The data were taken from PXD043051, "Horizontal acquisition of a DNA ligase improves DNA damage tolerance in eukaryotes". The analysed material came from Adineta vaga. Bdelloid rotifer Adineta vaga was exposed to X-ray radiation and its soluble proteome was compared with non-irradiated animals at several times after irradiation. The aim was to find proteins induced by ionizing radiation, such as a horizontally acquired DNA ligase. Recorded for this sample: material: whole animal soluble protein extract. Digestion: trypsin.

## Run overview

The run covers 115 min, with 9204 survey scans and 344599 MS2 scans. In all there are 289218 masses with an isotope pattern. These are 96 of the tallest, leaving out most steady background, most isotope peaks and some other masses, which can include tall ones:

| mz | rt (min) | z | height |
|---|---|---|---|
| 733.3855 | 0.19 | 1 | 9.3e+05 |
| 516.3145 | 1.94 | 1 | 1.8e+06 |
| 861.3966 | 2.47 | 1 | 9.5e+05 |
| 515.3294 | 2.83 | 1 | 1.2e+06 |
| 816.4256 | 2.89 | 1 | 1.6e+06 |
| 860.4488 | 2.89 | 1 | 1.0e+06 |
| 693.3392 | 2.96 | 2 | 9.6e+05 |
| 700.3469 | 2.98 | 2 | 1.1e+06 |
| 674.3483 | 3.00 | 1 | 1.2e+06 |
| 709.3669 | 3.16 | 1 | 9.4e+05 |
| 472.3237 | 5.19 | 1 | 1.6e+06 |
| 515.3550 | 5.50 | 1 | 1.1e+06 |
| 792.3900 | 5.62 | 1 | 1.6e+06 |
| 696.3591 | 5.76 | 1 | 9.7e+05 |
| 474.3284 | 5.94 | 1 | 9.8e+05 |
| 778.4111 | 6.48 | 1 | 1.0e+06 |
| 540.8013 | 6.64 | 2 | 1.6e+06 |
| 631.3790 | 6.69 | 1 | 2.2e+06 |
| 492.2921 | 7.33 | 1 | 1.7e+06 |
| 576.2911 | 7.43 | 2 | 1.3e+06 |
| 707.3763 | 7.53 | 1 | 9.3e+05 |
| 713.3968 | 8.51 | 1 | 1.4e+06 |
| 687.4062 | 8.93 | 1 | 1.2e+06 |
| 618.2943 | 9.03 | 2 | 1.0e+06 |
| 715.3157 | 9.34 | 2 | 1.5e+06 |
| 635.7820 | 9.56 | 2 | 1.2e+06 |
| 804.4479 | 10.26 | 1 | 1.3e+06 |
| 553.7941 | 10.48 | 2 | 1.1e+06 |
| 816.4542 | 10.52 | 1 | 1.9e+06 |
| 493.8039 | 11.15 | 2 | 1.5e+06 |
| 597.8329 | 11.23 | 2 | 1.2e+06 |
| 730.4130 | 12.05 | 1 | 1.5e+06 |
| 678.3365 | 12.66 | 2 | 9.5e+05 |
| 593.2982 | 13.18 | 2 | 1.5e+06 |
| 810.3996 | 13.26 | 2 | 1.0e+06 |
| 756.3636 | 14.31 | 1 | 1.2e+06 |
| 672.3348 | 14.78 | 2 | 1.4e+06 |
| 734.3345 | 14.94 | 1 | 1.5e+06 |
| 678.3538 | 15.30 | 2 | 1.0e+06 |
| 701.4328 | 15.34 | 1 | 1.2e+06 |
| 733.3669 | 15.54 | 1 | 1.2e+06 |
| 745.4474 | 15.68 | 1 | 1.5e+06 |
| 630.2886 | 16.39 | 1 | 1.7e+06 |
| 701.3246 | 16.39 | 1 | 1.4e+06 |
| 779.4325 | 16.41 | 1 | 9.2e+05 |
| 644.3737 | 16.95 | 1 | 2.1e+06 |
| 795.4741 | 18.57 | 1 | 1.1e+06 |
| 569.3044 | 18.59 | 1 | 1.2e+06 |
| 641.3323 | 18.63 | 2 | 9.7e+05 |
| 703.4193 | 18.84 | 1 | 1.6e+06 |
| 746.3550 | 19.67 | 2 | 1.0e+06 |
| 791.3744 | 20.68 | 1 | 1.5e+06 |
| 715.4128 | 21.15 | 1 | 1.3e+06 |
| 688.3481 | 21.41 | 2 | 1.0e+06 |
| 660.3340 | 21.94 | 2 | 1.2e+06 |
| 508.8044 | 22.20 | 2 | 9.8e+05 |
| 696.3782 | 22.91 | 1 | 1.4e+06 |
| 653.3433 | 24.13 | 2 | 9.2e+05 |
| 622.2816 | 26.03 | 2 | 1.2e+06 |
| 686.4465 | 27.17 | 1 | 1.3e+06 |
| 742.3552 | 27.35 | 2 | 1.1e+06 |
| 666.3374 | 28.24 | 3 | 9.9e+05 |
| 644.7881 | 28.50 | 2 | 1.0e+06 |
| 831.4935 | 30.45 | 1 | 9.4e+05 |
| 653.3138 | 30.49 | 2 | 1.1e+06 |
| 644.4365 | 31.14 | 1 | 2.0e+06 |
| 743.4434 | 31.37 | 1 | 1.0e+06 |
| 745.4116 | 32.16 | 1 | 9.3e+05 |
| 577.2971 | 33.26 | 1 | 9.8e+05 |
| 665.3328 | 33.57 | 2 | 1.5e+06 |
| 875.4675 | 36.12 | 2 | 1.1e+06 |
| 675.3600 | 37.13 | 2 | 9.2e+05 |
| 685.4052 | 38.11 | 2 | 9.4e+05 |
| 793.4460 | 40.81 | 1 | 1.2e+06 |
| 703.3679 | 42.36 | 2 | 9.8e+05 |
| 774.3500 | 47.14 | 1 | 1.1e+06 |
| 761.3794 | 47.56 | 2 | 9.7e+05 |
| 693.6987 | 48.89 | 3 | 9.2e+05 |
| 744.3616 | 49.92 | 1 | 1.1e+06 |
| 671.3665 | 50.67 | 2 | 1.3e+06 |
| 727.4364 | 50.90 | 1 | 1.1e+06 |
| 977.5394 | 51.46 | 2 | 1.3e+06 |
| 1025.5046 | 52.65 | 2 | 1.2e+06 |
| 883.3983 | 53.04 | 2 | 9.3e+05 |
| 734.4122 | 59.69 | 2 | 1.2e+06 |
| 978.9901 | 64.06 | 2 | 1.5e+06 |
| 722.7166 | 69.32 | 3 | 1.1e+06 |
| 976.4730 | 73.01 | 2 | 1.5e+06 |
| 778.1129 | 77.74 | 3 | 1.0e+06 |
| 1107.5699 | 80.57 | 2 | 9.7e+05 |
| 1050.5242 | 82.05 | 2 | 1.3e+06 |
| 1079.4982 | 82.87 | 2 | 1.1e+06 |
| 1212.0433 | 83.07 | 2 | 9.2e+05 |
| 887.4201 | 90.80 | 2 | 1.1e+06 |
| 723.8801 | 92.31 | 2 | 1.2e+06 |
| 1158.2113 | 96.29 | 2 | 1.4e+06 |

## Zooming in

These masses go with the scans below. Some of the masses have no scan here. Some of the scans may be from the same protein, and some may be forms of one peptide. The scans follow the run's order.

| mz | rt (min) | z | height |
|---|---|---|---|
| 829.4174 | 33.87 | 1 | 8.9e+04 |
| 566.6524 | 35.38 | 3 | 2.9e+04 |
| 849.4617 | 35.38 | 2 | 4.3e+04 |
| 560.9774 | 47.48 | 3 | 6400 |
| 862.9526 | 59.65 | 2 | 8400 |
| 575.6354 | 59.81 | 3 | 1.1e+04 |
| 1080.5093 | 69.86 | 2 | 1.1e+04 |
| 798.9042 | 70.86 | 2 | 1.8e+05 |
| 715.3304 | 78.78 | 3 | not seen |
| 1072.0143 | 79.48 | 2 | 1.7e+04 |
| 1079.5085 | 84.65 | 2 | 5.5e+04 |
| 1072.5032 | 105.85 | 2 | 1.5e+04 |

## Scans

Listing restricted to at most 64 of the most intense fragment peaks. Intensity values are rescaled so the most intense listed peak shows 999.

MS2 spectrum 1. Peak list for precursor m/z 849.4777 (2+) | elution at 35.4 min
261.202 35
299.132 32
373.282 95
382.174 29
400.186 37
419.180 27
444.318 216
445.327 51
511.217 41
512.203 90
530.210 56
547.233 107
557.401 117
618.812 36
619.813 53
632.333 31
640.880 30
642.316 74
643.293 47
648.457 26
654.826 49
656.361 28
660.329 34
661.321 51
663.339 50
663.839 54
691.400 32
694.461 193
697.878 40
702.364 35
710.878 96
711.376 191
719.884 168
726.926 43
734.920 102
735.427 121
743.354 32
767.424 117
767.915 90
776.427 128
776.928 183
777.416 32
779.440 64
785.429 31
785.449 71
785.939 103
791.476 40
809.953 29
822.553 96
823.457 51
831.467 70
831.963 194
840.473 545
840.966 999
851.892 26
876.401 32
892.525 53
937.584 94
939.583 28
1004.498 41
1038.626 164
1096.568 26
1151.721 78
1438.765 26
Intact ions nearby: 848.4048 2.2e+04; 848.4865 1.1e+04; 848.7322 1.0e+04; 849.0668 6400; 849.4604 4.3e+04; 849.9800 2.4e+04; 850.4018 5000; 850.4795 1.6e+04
Putative peptide: QTSTELTDKHIALLK
How sure: almost certain
Other contenders: none
From: a variant or close relative of EF-hand domain-containing protein (EDS130_LOCUS14617, A0A814GFD7, Adineta ricciae)
Peak identities: 299.132 b3-H2O | 373.282 y3 | 400.186 b4-H2O | 419.180 internal TSTE | 444.318 y4 | 530.210 b5-NH3 | 547.233 b5 | 557.401 y5 | 618.812 b11-H2O 2+ | 640.880 y11 2+ | 642.316 b6-H2O | 643.293 b6-NH3 | 654.826 b12-NH3 2+ | 660.329 b6 | 663.339 b12 2+ | 663.839 b12 2+ 13C | 691.400 y12 2+ | 694.461 y6 | 710.878 b13-H2O 2+ | 711.376 b13-NH3 2+ | 719.884 b13 2+ | 734.920 y13 2+ | 735.427 y13 2+ 13C | 743.354 b7-H2O | 767.424 b14-H2O 2+ | 767.915 b14-NH3 2+ | 776.427 b14 2+ | 776.928 y14-NH3 2+ | 785.449 y14 2+ | 822.553 y7 | 840.473 precursor-H2O 2+ | 840.966 precursor-NH3 2+ | 876.401 b8 | 937.584 y8 | 1004.498 b9 | 1038.626 y9 | 1151.721 y10 | 1438.765 b13

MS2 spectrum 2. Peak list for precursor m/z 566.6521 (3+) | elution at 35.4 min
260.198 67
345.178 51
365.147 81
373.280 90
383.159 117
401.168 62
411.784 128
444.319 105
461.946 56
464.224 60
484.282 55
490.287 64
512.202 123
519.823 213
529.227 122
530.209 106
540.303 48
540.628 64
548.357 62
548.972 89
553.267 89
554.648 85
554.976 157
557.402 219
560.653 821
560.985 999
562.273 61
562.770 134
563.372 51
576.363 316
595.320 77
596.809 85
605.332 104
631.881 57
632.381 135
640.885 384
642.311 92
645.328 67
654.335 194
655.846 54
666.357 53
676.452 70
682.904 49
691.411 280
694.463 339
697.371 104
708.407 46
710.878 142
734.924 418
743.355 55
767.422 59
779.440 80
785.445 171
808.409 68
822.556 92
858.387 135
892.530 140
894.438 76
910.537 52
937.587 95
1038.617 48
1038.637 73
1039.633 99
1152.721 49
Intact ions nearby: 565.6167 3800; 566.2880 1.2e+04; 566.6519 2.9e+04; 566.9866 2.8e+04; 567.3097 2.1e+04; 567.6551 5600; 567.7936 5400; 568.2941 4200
The same neutral mass as scan 1, in a different charge state and at about the same time. The peaks in common include that scan's y6, y7, y8, y9, y11 2+, y12 2+, y13 2+ and y14 2+.
Putative peptide: QTSTELTDKHIALLK
How sure: almost certain
Other contenders: none
From: a variant or close relative of EF-hand domain-containing protein (EDS130_LOCUS14617, A0A814GFD7, Adineta ricciae)
Peak identities: 260.198 y2 | 345.178 internal TDK | 373.280 y3 | 401.168 b4-NH3 | 411.784 y7 2+ | 444.319 y4 | 490.287 y13 3+ | 519.823 y9 2+ | 529.227 b5-H2O | 530.209 b5-NH3 | 557.402 y5 | 560.653 precursor-H2O 3+ | 560.985 precursor-NH3 3+ | 562.273 b10-H2O 2+ | 562.770 b10-NH3 2+ | 576.363 y10 2+ | 631.881 y11-H2O 2+ | 632.381 y11-NH3 2+ | 640.885 y11 2+ | 642.311 b6-H2O | 654.335 b12-H2O 2+ | 682.904 y12-NH3 2+ | 691.411 y12 2+ | 694.463 y6 | 710.878 b13-H2O 2+ | 734.924 y13 2+ | 743.355 b7-H2O | 767.422 b14-H2O 2+ | 785.445 y14 2+ | 822.556 y7 | 858.387 b8-H2O | 937.587 y8 | 1038.637 y9

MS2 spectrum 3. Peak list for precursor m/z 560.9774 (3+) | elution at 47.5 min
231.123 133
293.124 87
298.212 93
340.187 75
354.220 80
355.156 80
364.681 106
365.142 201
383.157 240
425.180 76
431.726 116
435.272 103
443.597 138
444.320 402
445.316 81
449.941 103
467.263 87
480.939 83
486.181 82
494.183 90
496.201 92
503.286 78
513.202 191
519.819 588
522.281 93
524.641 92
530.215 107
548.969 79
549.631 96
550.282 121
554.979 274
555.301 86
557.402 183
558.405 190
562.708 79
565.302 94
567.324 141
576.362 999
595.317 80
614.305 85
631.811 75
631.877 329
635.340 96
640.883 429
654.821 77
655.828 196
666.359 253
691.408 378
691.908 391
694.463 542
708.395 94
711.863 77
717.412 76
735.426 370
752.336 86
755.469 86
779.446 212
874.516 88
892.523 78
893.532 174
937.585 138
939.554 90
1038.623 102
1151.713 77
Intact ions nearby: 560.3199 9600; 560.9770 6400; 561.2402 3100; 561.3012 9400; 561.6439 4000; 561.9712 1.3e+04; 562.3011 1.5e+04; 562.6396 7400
Against scan 2, this peptide measures about 17.02 Da lighter. The peaks in common include that scan's y5, y6, y8, y9, y9 2+, y10 2+, y11 2+ and y12 2+.
Putative peptide: [Gln->pyro-Glu]-QTSTELTDKHIALLK
How sure: almost certain
Other contenders: none
From: a variant or close relative of EF-hand domain-containing protein (EDS130_LOCUS14617, A0A814GFD7, Adineta ricciae)
Peak identities: 298.212 internal IAL | 383.157 b4-H2O | 435.272 internal HIAL | 444.320 y4 | 519.819 y9 2+ | 530.215 b5 | 554.979 precursor-H2O 3+ | 555.301 precursor-NH3 3+ | 557.402 y5 | 576.362 y10 2+ | 631.877 y11-H2O 2+ | 640.883 y11 2+ | 654.821 b12 2+ | 691.408 y12 2+ | 691.908 y12 2+ 13C | 694.463 y6 | 937.585 y8 | 1038.623 y9 | 1151.713 y10

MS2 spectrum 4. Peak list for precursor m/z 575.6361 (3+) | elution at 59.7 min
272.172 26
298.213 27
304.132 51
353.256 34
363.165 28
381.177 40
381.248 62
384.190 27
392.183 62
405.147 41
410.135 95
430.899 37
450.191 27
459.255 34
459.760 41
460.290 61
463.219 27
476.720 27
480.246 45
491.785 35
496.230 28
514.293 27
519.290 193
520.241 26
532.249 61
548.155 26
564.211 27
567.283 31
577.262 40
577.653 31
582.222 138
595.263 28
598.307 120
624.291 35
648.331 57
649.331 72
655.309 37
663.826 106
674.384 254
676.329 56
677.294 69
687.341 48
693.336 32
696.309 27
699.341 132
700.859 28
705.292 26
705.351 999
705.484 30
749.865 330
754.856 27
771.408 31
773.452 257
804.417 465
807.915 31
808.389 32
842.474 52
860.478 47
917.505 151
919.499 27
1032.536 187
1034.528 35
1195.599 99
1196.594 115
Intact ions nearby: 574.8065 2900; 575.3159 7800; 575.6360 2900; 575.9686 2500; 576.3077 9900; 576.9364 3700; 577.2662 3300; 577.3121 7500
Putative peptide: LLTAMYDLVGETDRK
How sure: almost certain
Other contenders: none
From: a variant or close relative of EF-hand domain-containing protein (EDS130_LOCUS14617, A0A814GFD7, Adineta ricciae)
Peak identities: 304.132 internal TAM | 381.248 b4-H2O | 392.183 internal YDL | 410.135 internal MYD | 459.255 y8 2+ | 519.290 y4 | 598.307 y10 2+ | 648.331 y5 | 655.309 y11-NH3 2+ | 663.826 y11 2+ | 687.341 y6-H2O | 699.341 y12 2+ | 705.351 y6 | 749.865 y13 2+ | 804.417 y7 | 808.389 b7 | 917.505 y8 | 1032.536 y9 | 1195.599 y10 | 1196.594 y10 13C

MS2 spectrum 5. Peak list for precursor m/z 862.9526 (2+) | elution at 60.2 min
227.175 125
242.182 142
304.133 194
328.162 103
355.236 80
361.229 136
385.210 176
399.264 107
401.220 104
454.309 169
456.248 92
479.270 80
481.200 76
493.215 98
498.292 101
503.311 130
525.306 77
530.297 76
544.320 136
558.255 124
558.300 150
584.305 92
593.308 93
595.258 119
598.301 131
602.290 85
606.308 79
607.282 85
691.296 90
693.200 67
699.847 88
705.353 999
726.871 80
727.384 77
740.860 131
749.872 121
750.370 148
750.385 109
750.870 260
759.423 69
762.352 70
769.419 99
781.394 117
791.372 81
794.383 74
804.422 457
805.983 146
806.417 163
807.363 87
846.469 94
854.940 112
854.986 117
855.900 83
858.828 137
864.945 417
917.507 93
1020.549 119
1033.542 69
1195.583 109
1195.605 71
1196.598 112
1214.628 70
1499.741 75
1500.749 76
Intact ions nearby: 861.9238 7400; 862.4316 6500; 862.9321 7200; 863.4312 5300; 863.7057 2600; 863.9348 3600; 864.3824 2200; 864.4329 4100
The same neutral mass as scan 4, at another charge and at about the same time. Recurring here: that scan's y6, y7, y8, y10, y10 2+ and y13 2+.
Putative peptide: LLTAMYDLVGETDRK
How sure: almost certain
Other contenders: none
From: a variant or close relative of EF-hand domain-containing protein (EDS130_LOCUS14617, A0A814GFD7, Adineta ricciae)
Peak identities: 227.175 b2 | 304.133 internal TAM | 385.210 internal DLVG | 399.264 b4 | 401.220 y3-NH3 | 530.297 b5 | 598.301 y10 2+ | 705.353 y6 | 740.860 y13-H2O 2+ | 749.872 y13 2+ | 750.370 y13 2+ 13C | 750.870 y13 2+ 13C2 | 781.394 b14-NH3 2+ | 804.422 y7 | 806.417 y14 2+ | 917.507 y8 | 1020.549 b9 | 1195.605 y10

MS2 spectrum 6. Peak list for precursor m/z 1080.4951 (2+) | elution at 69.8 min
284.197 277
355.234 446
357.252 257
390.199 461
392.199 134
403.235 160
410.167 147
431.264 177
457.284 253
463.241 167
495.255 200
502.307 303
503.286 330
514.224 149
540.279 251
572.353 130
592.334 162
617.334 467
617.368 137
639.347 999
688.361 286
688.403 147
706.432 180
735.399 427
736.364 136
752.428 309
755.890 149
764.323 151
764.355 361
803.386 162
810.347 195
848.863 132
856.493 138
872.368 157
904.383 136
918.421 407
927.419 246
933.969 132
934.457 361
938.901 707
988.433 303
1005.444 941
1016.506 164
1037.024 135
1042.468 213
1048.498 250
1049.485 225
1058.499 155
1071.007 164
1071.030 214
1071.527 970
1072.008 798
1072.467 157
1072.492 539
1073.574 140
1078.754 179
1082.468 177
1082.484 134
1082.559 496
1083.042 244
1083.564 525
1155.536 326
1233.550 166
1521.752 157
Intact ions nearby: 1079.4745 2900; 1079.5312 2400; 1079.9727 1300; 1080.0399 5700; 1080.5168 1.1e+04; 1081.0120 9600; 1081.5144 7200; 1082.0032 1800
Putative peptide: LAVAFDM[Oxidation]YDISDDGQIDQK
How sure: almost certain
Other contenders: none
From: a variant or close relative of EF-hand domain-containing protein (EDS130_LOCUS14617, A0A814GFD7, Adineta ricciae)
Peak identities: 284.197 b3 | 355.234 b4 | 390.199 y3 | 502.307 b5 | 503.286 y4 | 617.334 b6 | 688.361 y6 | 764.355 b7 | 803.386 y7 | 918.421 y8 | 927.419 b8 | 938.901 y16 2+ | 988.433 y17 2+ | 1005.444 y9 | 1042.468 b9 | 1048.498 precursor-CH4SO 2+ | 1155.536 b10 | 1233.550 y11

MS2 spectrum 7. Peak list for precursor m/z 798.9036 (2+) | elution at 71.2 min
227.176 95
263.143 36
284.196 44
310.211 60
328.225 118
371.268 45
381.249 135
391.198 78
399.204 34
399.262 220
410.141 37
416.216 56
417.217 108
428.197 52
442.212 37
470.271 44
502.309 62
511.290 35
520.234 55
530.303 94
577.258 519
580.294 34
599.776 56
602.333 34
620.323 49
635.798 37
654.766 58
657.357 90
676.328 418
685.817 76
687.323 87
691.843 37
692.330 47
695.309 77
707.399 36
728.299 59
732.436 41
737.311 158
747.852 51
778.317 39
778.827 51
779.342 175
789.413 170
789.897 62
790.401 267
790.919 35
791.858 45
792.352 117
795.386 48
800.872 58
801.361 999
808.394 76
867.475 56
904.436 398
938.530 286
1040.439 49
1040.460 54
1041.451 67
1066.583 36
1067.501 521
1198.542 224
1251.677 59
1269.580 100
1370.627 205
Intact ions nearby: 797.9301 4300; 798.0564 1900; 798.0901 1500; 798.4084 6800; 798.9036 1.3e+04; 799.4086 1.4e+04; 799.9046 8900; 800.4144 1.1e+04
Relative to scan 4, this peptide measures about 128.09 Da lighter. Recurring here: that scan's b7. Shifted by that mass: scan 4's y4 to 391.198 (y3 here), y5 to 520.234 (y4 here), y6 to 577.258 (y5 here), y7 to 676.328 (y6 here), y8 to 789.413 (y7 here).
Putative peptide: LLTAMYDLVGETDR
How sure: almost certain
Other contenders: none
From: a variant or close relative of EF-hand domain-containing protein (EDS130_LOCUS14617, A0A814GFD7, Adineta ricciae)
Peak identities: 227.176 b2 | 310.211 b3-H2O | 328.225 b3 | 371.268 a4 | 381.249 b4-H2O | 391.198 y3 | 399.262 b4 | 410.141 internal MYD | 417.217 internal LTAM | 502.309 a5 | 520.234 y4 | 530.303 b5 | 577.258 y5 | 599.776 y10 2+ | 676.328 y6 | 685.817 y12 2+ | 789.413 y7 | 789.897 precursor-H2O 2+ | 808.394 b7 | 904.436 y8 | 1067.501 y9 | 1198.542 y10 | 1269.580 y11 | 1370.627 y12

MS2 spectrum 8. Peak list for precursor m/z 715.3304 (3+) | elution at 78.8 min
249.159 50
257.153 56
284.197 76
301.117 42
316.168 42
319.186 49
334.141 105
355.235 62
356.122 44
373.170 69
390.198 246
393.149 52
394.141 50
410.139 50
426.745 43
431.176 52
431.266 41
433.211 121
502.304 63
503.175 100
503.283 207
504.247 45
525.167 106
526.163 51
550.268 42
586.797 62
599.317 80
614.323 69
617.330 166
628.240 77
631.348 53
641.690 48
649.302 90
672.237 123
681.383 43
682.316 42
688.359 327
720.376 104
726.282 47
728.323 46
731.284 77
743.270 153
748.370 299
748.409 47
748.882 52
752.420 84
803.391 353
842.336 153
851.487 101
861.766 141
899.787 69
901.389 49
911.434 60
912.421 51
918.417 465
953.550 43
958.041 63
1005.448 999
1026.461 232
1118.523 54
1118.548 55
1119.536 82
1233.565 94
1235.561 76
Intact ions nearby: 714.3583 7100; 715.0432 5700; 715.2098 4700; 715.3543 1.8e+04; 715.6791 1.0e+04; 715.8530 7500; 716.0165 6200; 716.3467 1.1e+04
Relative to scan 6, this peptide measures about 16.01 Da lighter. Recurring here: scan 6's b6, y3, y4, y6, y7, y8, y9 and y11. Moved by the same mass: scan 6's b9 to 1026.461.
Putative peptide: LAVAFDMYDISDDGQIDQK
How sure: almost certain
Other contenders: none
From: a variant or close relative of EF-hand domain-containing protein (EDS130_LOCUS14617, A0A814GFD7, Adineta ricciae)
Peak identities: 284.197 b3 | 301.117 internal DGQ | 334.141 internal AFD | 355.235 b4 | 373.170 y3-NH3 | 390.198 y3 | 394.141 internal FDM | 410.139 internal DMY | 431.176 internal DISD | 433.211 internal VAFD | 502.304 b5 | 503.283 y4 | 525.167 internal DMYD | 599.317 b6-H2O | 617.330 b6 | 631.348 y5 | 688.359 y6 | 720.376 a7 | 748.370 b7 | 803.391 y7 | 901.389 y8-NH3 | 911.434 b8 | 918.417 y8 | 1005.448 y9 | 1026.461 b9 | 1118.523 y10 | 1233.565 y11

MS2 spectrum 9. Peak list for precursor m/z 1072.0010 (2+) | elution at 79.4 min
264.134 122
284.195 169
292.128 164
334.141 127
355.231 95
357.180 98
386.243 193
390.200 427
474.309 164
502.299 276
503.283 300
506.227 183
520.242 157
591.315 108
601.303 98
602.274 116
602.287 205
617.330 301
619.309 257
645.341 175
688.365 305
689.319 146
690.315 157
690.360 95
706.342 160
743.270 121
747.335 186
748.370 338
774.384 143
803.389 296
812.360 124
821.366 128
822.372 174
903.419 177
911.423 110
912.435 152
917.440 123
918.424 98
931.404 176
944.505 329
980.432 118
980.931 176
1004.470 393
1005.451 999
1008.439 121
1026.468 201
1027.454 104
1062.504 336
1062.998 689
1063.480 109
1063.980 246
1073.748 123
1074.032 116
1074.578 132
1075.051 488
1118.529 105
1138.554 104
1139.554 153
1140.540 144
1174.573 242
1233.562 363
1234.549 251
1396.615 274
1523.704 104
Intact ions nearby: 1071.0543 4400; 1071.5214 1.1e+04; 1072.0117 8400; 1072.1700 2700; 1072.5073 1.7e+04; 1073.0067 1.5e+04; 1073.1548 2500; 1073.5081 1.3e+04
Putative peptide: LAVAFDMYDISNDGQIDQK
How sure: almost certain
Other contenders: none
From: a variant or close relative of EF-hand domain-containing protein (EDS130_LOCUS14617, A0A814GFD7, Adineta ricciae)
Peak identities: 284.195 b3 | 334.141 internal AFD | 355.231 b4 | 357.180 internal QID | 390.200 y3 | 474.309 a5 | 502.299 b5 | 503.283 y4 | 617.330 b6 | 688.365 y6 | 689.319 y12-H2O 2+ | 748.370 b7 | 803.389 y7 | 812.360 y14-H2O 2+ | 821.366 y14 2+ | 911.423 b8 | 917.440 y8 | 1004.470 y9 | 1008.439 b9-H2O | 1026.468 b9 | 1062.998 precursor-H2O 2+ | 1063.480 precursor-NH3 2+ | 1063.980 precursor-NH3 2+ 13C | 1139.554 b10

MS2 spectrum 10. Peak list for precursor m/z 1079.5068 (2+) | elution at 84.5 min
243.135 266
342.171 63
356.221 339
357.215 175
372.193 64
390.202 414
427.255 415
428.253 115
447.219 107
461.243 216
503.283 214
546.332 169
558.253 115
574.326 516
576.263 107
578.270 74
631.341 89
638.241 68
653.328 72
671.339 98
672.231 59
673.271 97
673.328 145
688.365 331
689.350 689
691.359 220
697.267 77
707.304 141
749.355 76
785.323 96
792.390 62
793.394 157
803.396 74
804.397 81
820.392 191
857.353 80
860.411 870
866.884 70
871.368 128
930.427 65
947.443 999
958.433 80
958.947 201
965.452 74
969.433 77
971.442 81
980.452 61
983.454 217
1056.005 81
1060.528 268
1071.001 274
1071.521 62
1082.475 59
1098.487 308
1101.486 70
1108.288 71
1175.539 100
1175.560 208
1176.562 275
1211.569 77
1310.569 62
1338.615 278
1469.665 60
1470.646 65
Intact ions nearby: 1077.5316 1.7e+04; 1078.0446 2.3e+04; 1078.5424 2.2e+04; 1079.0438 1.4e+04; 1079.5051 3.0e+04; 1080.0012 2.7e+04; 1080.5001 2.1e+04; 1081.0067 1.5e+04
Putative peptide: LELAFDMYDISGDGQIDQK
How sure: almost certain
Other contenders: none
From: a variant or close relative of EF-hand domain-containing protein (EDS130_LOCUS14617, A0A814GFD7, Adineta ricciae)
Peak identities: 243.135 b2 | 356.221 b3 | 372.193 y3-H2O | 390.202 y3 | 427.255 b4 | 461.243 internal ELAF | 503.283 y4 | 546.332 a5 | 574.326 b5 | 631.341 y5 | 671.339 b6-H2O | 688.365 y6 | 689.350 b6 | 803.396 y7 | 820.392 b7 | 860.411 y8 | 930.427 y9-NH3 | 947.443 y9 | 958.433 y17 2+ | 965.452 b8-H2O | 983.454 b8 | 1060.528 y10 | 1071.001 precursor-NH3 2+ | 1098.487 b9 | 1175.560 y11 | 1176.562 y11 13C | 1211.569 b10 | 1338.615 y12 | 1469.665 y13 | 1470.646 b13

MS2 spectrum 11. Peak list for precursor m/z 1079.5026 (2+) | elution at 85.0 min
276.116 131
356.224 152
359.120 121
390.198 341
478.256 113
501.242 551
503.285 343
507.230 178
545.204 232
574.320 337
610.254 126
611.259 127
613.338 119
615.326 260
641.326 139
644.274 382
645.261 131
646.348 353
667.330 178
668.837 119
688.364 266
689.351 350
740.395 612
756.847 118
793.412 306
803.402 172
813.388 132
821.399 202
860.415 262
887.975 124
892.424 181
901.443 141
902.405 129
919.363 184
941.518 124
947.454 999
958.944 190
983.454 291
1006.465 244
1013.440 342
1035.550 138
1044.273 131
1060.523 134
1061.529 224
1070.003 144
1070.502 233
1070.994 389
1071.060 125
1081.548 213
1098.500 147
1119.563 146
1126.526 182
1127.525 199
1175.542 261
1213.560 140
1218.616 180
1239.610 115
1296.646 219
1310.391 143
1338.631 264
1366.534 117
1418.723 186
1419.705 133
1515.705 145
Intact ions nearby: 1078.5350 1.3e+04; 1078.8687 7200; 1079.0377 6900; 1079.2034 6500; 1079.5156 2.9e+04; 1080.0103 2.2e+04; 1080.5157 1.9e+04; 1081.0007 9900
The same precursor as scan 10. The peaks in common include that scan's y4, y6, y7, y8, y9, y10, y11 and y12.
Putative peptide: LELAFDMYDISGDGQIDQK
How sure: almost certain
Other contenders: none
From: a variant or close relative of EF-hand domain-containing protein (EDS130_LOCUS14617, A0A814GFD7, Adineta ricciae)
Peak identities: 356.224 b3 | 390.198 y3 | 503.285 y4 | 574.320 b5 | 613.338 y5-H2O | 688.364 y6 | 689.351 b6 | 803.402 y7 | 860.415 y8 | 947.454 y9 | 983.454 b8 | 1060.523 y10 | 1070.502 precursor-H2O 2+ | 1070.994 precursor-NH3 2+ | 1098.500 b9 | 1175.542 y11 | 1338.631 y12

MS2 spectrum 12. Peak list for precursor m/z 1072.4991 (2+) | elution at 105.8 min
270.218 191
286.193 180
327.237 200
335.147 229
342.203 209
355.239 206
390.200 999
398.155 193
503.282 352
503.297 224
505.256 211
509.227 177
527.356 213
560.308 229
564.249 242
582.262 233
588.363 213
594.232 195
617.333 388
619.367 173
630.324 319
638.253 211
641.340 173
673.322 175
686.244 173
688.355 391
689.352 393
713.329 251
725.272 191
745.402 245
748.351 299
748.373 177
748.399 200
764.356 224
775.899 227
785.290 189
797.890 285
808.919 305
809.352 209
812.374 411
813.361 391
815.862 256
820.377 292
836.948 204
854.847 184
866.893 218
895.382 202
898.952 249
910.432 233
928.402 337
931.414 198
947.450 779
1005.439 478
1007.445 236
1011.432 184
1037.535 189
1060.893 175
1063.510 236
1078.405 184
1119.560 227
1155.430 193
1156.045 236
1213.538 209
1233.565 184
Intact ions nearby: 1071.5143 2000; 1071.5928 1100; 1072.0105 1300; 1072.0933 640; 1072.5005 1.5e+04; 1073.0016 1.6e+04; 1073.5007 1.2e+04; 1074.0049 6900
Same neutral mass as scan 8, at another charge, but 27 min later. The peaks in common include scan 8's b4, b6, b7, y3, y4, y6, y9 and y11.
Putative peptide: LAVAFDMYDISDDGQIDQK
How sure: about even
Other contenders: LAVAFDMYDISNDGQ[Deamidated]IDQK [less likely]
Different peptides fit this precursor.
From: a variant or close relative of EF-hand domain-containing protein (EDS130_LOCUS14617, A0A814GFD7, Adineta ricciae), if the peptide is right
Peak identities for the first candidate: 355.239 b4 | 390.200 y3 | 503.282 y4 | 617.333 b6 | 688.355 y6 | 748.373 b7 | 895.382 y15 2+ | 1005.439 y9 | 1007.445 y18-NH3 2+ | 1063.510 precursor-H2O 2+ | 1233.565 y11

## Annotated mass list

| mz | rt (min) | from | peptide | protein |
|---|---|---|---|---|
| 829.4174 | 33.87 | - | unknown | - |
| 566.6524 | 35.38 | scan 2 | QTSTELTDKHIALLK | a variant or close relative of EF-hand domain-containing protein (A0A814GFD7) |
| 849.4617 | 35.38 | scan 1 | QTSTELTDKHIALLK | a variant or close relative of EF-hand domain-containing protein (A0A814GFD7) |
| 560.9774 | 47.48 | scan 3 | [Gln->pyro-Glu]-QTSTELTDKHIALLK | a variant or close relative of EF-hand domain-containing protein (A0A814GFD7) |
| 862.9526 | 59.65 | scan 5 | LLTAMYDLVGETDRK | a variant or close relative of EF-hand domain-containing protein (A0A814GFD7) |
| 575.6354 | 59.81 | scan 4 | LLTAMYDLVGETDRK | a variant or close relative of EF-hand domain-containing protein (A0A814GFD7) |
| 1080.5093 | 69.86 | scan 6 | LAVAFDM[Oxidation]YDISDDGQIDQK | a variant or close relative of EF-hand domain-containing protein (A0A814GFD7) |
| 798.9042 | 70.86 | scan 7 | LLTAMYDLVGETDR | a variant or close relative of EF-hand domain-containing protein (A0A814GFD7) |
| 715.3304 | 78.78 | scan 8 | LAVAFDMYDISDDGQIDQK | a variant or close relative of EF-hand domain-containing protein (A0A814GFD7) |
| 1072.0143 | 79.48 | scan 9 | LAVAFDMYDISNDGQIDQK | a variant or close relative of EF-hand domain-containing protein (A0A814GFD7) |
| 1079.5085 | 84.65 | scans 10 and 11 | LELAFDMYDISGDGQIDQK | a variant or close relative of EF-hand domain-containing protein (A0A814GFD7) |
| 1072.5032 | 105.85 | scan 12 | LAVAFDMYDISDDGQIDQK (uncertain) | a variant or close relative of EF-hand domain-containing protein (A0A814GFD7), if the peptide is right |

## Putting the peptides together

- Scans 1, 2, 3, 4, 5, 6, 7, 8, 9, 10 and 11: 6 peptides of EF-hand domain-containing protein (EDS130_LOCUS14617, A0A814GFD7, Adineta ricciae) or of its close relatives. Scan 12 may belong here too.